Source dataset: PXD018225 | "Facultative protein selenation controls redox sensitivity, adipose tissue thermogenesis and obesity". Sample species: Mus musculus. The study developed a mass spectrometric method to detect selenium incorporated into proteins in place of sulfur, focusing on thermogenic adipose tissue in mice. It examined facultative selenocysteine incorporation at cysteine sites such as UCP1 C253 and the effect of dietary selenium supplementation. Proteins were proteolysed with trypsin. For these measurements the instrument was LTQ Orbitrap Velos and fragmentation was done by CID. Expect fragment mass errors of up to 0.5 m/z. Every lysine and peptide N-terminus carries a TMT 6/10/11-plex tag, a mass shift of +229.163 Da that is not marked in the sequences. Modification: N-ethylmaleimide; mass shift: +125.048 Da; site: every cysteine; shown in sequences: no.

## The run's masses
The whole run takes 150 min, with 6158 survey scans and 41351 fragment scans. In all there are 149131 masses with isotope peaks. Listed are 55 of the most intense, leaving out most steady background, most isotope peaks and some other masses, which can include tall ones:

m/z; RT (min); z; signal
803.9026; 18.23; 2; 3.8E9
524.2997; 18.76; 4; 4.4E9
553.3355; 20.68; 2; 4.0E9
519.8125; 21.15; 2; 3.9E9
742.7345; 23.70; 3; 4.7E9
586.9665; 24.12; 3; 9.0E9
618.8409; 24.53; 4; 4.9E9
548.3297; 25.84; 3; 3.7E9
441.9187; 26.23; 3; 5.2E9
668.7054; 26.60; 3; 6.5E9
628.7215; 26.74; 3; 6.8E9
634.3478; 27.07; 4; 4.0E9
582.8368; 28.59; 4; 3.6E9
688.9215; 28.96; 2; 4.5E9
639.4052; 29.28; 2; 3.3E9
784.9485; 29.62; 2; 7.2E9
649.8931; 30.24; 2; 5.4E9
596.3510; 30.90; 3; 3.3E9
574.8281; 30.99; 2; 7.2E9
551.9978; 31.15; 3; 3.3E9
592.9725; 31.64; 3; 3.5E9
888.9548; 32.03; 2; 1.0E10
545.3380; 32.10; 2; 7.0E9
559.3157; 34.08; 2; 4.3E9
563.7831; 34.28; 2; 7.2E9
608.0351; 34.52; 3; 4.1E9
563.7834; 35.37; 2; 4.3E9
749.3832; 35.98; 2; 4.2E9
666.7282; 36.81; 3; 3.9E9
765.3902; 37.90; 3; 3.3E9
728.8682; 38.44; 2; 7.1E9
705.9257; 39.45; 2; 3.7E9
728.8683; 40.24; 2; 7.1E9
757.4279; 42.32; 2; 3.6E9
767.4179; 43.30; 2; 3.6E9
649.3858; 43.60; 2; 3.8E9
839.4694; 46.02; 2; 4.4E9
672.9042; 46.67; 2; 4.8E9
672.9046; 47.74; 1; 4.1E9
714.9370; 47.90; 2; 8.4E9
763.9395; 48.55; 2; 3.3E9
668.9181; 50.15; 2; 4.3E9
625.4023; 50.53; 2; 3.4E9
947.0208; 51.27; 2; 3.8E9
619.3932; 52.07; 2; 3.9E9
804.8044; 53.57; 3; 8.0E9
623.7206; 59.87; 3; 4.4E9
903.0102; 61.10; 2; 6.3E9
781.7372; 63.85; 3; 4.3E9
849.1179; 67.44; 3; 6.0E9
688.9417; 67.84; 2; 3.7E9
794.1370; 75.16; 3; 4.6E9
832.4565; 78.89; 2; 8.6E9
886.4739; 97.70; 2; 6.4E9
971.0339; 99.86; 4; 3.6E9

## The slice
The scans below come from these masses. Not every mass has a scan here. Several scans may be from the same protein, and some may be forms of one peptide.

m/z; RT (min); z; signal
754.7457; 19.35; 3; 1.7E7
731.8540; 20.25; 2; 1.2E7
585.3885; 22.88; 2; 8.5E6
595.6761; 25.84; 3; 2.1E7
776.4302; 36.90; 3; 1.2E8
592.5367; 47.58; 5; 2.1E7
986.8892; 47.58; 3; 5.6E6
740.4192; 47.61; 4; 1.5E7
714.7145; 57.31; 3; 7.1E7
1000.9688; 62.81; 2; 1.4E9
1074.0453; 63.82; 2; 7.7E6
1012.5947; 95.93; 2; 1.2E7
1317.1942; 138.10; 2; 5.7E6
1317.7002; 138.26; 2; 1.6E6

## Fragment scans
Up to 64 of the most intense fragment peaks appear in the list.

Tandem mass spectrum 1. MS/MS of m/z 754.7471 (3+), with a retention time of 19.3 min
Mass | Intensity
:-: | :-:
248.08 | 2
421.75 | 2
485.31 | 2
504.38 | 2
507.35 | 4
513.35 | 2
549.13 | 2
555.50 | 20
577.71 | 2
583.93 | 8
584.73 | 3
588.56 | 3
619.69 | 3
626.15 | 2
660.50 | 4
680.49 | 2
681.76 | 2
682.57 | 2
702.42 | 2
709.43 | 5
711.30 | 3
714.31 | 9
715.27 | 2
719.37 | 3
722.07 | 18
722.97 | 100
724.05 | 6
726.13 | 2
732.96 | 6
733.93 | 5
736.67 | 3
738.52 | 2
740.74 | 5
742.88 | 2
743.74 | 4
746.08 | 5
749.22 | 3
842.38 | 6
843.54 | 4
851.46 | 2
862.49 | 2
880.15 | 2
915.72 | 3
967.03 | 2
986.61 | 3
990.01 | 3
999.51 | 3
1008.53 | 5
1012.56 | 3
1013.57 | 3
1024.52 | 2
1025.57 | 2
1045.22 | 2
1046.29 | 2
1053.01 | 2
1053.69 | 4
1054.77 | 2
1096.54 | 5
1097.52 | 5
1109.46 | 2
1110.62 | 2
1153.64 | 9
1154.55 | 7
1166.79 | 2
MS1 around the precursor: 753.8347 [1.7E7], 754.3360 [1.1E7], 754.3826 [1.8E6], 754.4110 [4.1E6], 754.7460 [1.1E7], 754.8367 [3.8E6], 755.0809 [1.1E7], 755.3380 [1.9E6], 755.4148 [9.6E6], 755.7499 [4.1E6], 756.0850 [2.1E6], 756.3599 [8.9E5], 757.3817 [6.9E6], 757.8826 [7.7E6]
Fragment matches: y10^2+ at 555.50; b11 at 1153.64; y11^2+ at 583.93; b11 M+1 at 1154.55; y7 at 842.38; b10 at 1096.54; y7 M+1 at 843.54; y9 at 1012.56; y7^2+ at 421.75
Putative peptide: TGPP[Oxidation]GP[Oxidation]SGIAGPP[Oxidation]GPP[Oxidation]GAAGK [0.25]; else TGP[Oxidation]P[Oxidation]GPSGIAGPP[Oxidation]GPP[Oxidation]GAAGK [0.05]
These differ only in where the modification sits.

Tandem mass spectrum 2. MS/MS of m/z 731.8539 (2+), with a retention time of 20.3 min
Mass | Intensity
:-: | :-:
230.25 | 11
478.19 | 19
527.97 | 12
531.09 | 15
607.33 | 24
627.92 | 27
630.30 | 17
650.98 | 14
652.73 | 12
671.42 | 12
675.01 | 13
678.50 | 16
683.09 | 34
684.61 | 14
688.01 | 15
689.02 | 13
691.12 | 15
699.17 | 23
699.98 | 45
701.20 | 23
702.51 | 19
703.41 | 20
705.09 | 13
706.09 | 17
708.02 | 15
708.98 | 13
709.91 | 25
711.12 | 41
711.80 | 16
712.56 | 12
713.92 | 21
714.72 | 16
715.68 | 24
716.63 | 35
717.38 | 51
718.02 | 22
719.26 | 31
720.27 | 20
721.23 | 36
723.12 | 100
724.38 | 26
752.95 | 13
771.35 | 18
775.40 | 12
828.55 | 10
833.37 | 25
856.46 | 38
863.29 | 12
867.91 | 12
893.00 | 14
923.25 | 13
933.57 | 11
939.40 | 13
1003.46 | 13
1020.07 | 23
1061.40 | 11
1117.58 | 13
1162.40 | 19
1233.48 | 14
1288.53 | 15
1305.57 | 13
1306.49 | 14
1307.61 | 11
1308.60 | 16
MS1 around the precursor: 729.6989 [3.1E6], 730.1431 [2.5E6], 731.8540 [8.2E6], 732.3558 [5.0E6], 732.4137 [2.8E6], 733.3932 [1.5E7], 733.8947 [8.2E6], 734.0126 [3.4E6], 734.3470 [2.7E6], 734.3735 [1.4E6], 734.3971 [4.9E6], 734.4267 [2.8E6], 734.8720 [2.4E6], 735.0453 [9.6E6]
Fragment matches: parent-H2O^2+ at 723.12; b5 at 856.46; y7 at 833.37; y5 at 607.33; y9 at 1162.40; b3 at 630.30; b9 at 1288.53; b6 at 1003.46; b7 at 1117.58; y8 at 1061.40
Putative peptide: ATCPEFNGNR [0.99]

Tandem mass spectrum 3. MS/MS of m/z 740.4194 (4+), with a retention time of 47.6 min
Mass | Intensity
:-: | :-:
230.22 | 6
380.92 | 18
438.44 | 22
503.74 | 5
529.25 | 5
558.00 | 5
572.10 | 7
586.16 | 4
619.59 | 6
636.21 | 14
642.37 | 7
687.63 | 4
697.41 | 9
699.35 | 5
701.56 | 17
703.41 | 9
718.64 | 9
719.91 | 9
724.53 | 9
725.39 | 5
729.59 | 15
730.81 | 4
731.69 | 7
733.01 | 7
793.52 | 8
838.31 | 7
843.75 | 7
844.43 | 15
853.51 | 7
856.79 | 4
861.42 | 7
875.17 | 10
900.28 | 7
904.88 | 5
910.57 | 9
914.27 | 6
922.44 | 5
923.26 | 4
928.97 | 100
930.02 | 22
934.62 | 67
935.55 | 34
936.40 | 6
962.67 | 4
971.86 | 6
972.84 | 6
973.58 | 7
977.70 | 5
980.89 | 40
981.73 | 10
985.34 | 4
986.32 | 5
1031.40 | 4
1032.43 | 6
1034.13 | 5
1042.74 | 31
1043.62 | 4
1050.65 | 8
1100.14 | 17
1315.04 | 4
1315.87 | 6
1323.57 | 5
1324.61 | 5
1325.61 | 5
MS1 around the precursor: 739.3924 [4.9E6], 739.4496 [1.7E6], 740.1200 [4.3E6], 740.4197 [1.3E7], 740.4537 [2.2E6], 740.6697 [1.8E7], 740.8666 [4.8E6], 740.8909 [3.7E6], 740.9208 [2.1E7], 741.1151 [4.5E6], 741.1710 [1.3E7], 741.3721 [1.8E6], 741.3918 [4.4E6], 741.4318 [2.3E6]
Fragment matches: b12^2+ or b18^3+ at 928.97; b14^2+ at 1042.74; y5^2+ at 438.44; y4^2+ at 380.92; b15^2+ at 1100.14; b8^2+ at 729.59; y12^2+ at 844.43; b7^2+ at 636.21; b9^2+ at 793.52; y6-NH3 at 973.58; y10^2+ at 687.63; b13^2+ at 985.34
Putative peptide: FTGIKHEWQVNGLDDIKDR [0.99]

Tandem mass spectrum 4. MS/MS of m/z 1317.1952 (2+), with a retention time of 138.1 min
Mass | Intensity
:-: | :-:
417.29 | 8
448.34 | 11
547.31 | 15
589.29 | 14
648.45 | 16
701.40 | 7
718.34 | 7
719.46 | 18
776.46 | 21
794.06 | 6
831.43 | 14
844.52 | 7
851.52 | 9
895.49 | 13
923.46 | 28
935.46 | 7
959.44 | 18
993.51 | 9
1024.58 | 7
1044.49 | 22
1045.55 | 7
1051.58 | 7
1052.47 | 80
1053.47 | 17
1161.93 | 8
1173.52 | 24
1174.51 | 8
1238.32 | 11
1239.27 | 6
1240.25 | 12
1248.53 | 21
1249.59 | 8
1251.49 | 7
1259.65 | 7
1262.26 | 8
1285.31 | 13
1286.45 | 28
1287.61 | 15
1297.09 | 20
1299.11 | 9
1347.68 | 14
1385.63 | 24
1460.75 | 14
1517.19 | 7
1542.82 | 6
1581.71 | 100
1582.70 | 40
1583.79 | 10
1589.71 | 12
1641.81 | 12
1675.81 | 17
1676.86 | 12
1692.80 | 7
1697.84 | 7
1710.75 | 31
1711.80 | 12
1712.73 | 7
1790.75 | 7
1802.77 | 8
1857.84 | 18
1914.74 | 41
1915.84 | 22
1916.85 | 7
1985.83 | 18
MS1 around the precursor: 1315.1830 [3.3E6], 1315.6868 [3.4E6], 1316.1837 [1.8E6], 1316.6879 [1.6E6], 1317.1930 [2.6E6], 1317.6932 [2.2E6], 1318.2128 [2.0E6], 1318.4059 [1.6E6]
Fragment matches: y14 at 1581.71; b8 at 1052.47; y17 at 1914.74; y14 M+1 at 1582.70; y15 at 1710.75; b7 at 923.46; y11 at 1286.45; y10 at 1173.52; y12 at 1385.63; y9 at 1044.49; b10 at 1248.53; b6 at 776.46; y18 at 1985.83; b5 at 719.46; y16 at 1857.84; b8 M+1 at 1053.47; a14 at 1675.81; b4 at 648.45; y11 M+1 at 1287.61; b3 at 547.31; y7 at 831.43; y5 at 589.29; b11 at 1347.68; b12 at 1460.75; a7 at 895.49; b13 at 1589.71; y15 M+1 at 1711.80; b2 at 448.34; y18^2+ at 993.51; b10 M+1 at 1249.59; b15 at 1802.77; y10 M+1 at 1174.51; y3 at 417.29; y9 M+1 at 1045.55; y6 at 718.34; a8 at 1024.58; y15-H2O at 1692.80
Putative peptide: SMVTAGFEPVVIENVLEGDELR [0.99]

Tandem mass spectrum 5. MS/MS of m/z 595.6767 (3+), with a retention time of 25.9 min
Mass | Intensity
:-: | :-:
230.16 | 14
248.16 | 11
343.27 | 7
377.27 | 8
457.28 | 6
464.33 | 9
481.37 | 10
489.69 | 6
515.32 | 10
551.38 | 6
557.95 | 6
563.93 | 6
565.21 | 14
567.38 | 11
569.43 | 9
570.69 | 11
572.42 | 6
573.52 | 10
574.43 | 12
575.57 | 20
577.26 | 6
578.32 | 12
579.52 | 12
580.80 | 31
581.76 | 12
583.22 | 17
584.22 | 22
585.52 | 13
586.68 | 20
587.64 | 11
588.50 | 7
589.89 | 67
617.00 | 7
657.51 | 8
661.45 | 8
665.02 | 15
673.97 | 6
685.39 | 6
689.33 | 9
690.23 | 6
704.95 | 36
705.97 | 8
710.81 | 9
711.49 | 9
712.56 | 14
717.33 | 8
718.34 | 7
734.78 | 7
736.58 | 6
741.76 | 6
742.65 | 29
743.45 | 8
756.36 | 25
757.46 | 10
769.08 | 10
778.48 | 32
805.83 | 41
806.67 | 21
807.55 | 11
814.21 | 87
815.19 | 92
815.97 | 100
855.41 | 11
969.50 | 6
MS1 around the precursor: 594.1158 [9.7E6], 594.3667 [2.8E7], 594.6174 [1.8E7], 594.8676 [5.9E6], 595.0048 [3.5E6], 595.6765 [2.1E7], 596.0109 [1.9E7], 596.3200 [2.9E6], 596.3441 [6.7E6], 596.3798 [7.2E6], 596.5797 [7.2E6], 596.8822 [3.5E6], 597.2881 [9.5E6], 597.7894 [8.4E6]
Fragment matches: parent-H2O^3+ at 589.89; b10^2+ at 805.83; y10^2+ at 704.95; b4 at 756.36; b8^2+ at 570.69; b5 at 855.41; y7^2+ or y2-NH3 at 515.32; b4 M+1 at 757.46; b2 at 464.33; b1 at 377.27; y9^2+ at 661.45; y4-NH3 at 685.39; b6 at 969.50
Putative peptide: FSEYVNNGLKR [0.99]

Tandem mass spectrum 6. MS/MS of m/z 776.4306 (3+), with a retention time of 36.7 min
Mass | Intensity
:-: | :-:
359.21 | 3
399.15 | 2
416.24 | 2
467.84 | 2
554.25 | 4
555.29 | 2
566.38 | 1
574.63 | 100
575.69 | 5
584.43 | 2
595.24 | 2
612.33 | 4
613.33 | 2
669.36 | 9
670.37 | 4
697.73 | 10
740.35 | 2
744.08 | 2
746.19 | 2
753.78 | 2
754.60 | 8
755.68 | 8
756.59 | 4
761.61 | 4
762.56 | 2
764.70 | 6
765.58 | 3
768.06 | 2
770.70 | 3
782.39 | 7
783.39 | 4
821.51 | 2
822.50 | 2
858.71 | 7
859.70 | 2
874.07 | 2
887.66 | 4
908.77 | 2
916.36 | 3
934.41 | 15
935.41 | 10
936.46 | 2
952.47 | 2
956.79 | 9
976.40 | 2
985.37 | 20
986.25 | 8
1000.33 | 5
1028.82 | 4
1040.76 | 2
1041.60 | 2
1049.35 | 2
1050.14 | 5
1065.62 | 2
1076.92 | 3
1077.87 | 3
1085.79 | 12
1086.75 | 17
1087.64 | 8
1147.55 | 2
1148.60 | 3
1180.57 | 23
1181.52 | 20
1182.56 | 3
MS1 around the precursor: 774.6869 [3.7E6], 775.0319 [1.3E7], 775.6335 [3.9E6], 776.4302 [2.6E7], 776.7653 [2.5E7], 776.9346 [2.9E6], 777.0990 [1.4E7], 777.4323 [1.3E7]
Fragment matches: y12^2+ at 574.63; b10 at 1180.57; y21^2+ at 985.37; b10 M+1 at 1181.52; y10 at 934.41; y10 M+1 at 935.41; b12^2+ at 697.73; y20^2+ at 956.79; b5 at 669.36; b4 at 612.33; b5 M+1 at 670.37; y6 at 554.25; b16^2+ at 887.66; b1 at 359.21; y12 at 1147.55; b2 at 416.24; b8 at 952.47; y6 M+1 at 555.29; b4 M+1 at 613.33; b9 at 1065.62
Putative peptide: EGPVGLP[Oxidation]GIDGRP[Oxidation]GPIGPAGPR [0.75]

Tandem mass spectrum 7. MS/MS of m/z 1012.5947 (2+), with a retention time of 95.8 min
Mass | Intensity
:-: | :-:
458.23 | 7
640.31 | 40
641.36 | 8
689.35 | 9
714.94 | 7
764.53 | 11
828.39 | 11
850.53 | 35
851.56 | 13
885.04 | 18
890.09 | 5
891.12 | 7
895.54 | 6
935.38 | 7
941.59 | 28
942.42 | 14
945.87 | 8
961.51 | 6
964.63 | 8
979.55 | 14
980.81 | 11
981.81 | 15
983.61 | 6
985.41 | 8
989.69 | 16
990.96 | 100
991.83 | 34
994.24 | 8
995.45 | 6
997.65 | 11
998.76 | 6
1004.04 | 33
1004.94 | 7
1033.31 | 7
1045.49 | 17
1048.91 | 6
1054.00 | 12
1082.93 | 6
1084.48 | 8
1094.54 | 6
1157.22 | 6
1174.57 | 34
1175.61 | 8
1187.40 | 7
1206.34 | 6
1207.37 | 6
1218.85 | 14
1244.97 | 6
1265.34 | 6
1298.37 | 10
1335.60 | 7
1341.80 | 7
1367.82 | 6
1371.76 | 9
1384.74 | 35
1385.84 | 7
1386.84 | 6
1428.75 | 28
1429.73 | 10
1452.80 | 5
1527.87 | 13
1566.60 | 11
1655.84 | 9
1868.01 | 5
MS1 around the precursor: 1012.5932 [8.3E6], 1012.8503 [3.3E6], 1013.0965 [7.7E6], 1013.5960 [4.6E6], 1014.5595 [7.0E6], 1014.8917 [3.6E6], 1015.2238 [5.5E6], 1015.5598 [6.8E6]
Fragment matches: no ion series assigned
Putative peptide: unknown

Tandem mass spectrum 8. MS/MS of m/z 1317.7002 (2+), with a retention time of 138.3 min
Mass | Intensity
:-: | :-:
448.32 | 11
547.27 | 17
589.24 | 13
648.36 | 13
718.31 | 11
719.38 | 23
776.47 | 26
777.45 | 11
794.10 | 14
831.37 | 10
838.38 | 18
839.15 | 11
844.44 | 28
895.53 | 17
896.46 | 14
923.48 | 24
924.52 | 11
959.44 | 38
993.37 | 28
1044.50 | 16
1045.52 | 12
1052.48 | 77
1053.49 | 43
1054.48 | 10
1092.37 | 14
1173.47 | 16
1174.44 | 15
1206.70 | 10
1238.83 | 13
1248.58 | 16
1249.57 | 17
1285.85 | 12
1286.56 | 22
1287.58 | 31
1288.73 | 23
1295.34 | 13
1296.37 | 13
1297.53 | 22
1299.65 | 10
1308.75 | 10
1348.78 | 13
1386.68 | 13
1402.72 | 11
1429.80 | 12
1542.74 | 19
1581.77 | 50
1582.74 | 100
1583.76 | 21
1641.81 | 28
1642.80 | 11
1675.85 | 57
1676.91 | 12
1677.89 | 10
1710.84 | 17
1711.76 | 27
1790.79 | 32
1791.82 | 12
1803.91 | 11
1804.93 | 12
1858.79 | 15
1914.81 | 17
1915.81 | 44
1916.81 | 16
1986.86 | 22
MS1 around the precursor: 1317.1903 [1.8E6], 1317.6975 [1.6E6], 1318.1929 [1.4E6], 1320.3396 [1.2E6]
Compared with scan 4, the neutral mass is about 1.01 Da heavier. Recurring here: scan 4's b5, b6, b7, b8, b10, y5, y6 and y7.
Fragment matches: y14 at 1582.74; b8 at 1052.48; y17 at 1915.81; b8 M+1 at 1053.49; y11 at 1287.58; y15 at 1711.76; b6 at 776.47; b7 at 923.48; b5 at 719.38; y11 M+1 at 1288.73; y18 at 1986.86; y14 M+1 at 1583.76; b3 at 547.27; a7 at 895.53; b10 at 1248.58; y19^2+ at 1044.50; y17 M+1 at 1916.81; y16 at 1858.79; b4 at 648.36; y12 at 1386.68; y5 at 589.24; b15 M+1 at 1804.93; b15 at 1803.91; b2 at 448.32; b6 M+1 at 777.45; y6 at 718.31; b7 M+1 at 924.52; y7 at 831.37; parent-H2O^2+ at 1308.75
Putative peptide: SMVTAGFEPVVIEN[Deamidated]VLEGDELR [0.80]; else SMVTAGFEPVVIENVLEGDELR selected as M+1 [0.10]
Deamidation and a 13C precursor both add about 1 Da.

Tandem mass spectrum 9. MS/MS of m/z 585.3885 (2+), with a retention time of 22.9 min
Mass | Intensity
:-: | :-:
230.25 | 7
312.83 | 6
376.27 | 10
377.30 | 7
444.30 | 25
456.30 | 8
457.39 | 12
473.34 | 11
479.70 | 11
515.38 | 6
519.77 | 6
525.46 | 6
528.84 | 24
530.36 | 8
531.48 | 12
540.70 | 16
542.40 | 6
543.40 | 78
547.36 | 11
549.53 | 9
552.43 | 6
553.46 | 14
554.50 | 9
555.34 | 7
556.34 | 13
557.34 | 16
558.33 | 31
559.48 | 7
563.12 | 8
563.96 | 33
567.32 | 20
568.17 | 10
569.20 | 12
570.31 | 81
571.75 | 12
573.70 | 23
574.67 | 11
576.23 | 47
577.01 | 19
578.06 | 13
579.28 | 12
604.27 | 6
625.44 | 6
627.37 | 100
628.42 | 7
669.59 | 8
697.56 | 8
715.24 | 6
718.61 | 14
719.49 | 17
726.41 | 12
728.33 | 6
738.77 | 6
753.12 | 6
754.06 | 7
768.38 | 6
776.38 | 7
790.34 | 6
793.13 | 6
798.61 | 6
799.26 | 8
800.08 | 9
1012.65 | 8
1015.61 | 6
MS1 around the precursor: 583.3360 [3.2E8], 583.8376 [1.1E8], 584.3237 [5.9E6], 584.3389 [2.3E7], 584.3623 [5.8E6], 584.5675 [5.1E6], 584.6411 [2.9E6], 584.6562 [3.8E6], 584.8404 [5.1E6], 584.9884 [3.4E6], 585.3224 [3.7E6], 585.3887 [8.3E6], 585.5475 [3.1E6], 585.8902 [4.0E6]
Fragment matches: no ion series assigned
Putative peptide: unknown

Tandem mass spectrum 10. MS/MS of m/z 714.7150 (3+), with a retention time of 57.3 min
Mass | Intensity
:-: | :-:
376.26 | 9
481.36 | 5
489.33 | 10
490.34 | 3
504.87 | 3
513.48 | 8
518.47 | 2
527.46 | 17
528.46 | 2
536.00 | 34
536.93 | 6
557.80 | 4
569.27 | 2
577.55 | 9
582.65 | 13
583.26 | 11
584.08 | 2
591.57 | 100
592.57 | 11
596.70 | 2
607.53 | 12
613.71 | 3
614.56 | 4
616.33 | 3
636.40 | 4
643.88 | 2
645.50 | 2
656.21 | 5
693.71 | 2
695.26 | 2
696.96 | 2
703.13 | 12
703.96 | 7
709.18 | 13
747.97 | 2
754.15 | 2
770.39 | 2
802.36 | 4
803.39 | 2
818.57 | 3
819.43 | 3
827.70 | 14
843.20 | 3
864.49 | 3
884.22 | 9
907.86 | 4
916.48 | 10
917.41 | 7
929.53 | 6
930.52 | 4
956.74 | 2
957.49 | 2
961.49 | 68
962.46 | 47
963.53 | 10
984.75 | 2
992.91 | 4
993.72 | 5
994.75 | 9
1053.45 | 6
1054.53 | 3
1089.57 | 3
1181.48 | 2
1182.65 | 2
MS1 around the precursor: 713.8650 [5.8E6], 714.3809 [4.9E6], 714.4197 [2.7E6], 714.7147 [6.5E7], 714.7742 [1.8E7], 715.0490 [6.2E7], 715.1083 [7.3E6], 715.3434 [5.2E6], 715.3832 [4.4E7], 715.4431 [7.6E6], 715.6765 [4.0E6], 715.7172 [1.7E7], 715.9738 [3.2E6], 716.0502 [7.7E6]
Fragment matches: b8^2+ at 591.57; y5 at 961.49; y5 M+1 at 962.46; b7^2+ at 527.46; b11^2+ at 827.70; b6 at 916.48; y2 at 489.33; y1 at 376.26; b12^2+ or y12-NH3^2+ at 884.22; b6 M+1 at 917.41; b7 at 1053.45; b5 at 802.36; y3 at 636.40; b7 M+1 at 1054.53; y6 at 1089.57; y2 M+1 at 490.34; y4 at 864.49; y7^2+ at 613.71; b4 at 616.33; b5 M+1 at 803.39; b8 at 1181.48
Putative peptide: EGSIWNHQPCFLK [0.99]

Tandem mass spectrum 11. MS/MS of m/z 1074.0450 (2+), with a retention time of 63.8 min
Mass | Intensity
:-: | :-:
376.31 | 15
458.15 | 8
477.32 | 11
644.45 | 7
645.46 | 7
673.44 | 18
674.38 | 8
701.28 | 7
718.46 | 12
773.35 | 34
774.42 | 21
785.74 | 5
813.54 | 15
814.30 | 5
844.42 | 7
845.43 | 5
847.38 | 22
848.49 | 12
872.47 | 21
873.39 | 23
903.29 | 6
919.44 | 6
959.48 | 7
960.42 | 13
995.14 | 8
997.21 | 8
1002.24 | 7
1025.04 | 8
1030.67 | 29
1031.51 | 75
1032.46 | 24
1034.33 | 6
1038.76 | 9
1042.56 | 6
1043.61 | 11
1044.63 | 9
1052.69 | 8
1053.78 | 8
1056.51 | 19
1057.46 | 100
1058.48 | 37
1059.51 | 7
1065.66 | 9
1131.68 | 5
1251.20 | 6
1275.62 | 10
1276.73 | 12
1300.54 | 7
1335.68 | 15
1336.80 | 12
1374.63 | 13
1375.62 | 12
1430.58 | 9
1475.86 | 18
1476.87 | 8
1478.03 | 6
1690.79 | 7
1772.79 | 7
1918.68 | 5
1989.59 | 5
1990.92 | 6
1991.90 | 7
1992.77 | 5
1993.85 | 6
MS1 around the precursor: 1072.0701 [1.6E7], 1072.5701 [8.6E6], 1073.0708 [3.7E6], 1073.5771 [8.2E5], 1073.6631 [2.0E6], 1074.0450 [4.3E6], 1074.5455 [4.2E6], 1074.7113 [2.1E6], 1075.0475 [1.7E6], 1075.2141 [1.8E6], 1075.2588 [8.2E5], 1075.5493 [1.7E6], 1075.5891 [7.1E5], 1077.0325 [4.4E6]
Fragment matches: b6-NH3 at 1057.46; b6-NH3 M+1 at 1058.48; b3 at 773.35; y5 at 847.38; b4 at 872.47; b3 M+1 at 774.42; b6-H2O at 1056.51; y1 at 376.31; y10 at 1374.63; y4 at 718.46; y5 M+1 at 848.49; y10 M+1 at 1375.62; y2 at 477.32; y9 at 1275.62; b1 at 458.15; b2 at 644.45; b8 at 1300.54; a4 at 844.42
Putative peptide: CWEVSDPEEQLTK [0.99]

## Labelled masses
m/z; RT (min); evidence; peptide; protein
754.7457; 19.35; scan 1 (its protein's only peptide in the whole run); TGPP[Oxidation]GP[Oxidation]SGIAGPP[Oxidation]GPP[Oxidation]GAAGK (only a guess); Col1a2, if the peptide is right (rests on one peptide)
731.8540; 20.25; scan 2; ATCPEFNGNR; Gvin1
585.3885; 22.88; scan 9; unlabelled; -
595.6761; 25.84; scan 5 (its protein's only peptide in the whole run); FSEYVNNGLKR; Timm21 (rests on one peptide)
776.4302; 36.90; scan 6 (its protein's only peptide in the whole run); EGPVGLP[Oxidation]GIDGRP[Oxidation]GPIGPAGPR (uncertain); Col1a2, if the peptide is right (rests on one peptide)
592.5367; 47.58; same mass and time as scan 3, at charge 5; FTGIKHEWQVNGLDDIKDR; Cfl2
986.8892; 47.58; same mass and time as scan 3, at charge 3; FTGIKHEWQVNGLDDIKDR; Cfl2
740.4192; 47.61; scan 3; FTGIKHEWQVNGLDDIKDR; Cfl2
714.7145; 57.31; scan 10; EGSIWNHQPCFLK; Lman2
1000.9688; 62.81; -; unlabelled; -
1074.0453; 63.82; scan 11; CWEVSDPEEQLTK; Gvin1
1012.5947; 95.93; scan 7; unlabelled; -
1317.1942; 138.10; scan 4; SMVTAGFEPVVIENVLEGDELR; Sepsecs
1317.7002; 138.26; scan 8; SMVTAGFEPVVIEN[Deamidated]VLEGDELR (uncertain); Sepsecs

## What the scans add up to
- Scans 2 and 11: 2 peptides of Interferon-induced very large GTPase 1 (Gvin1, Q80SU7). These scans cover residues 534-546 and 2120-2129 of its 2427 residues.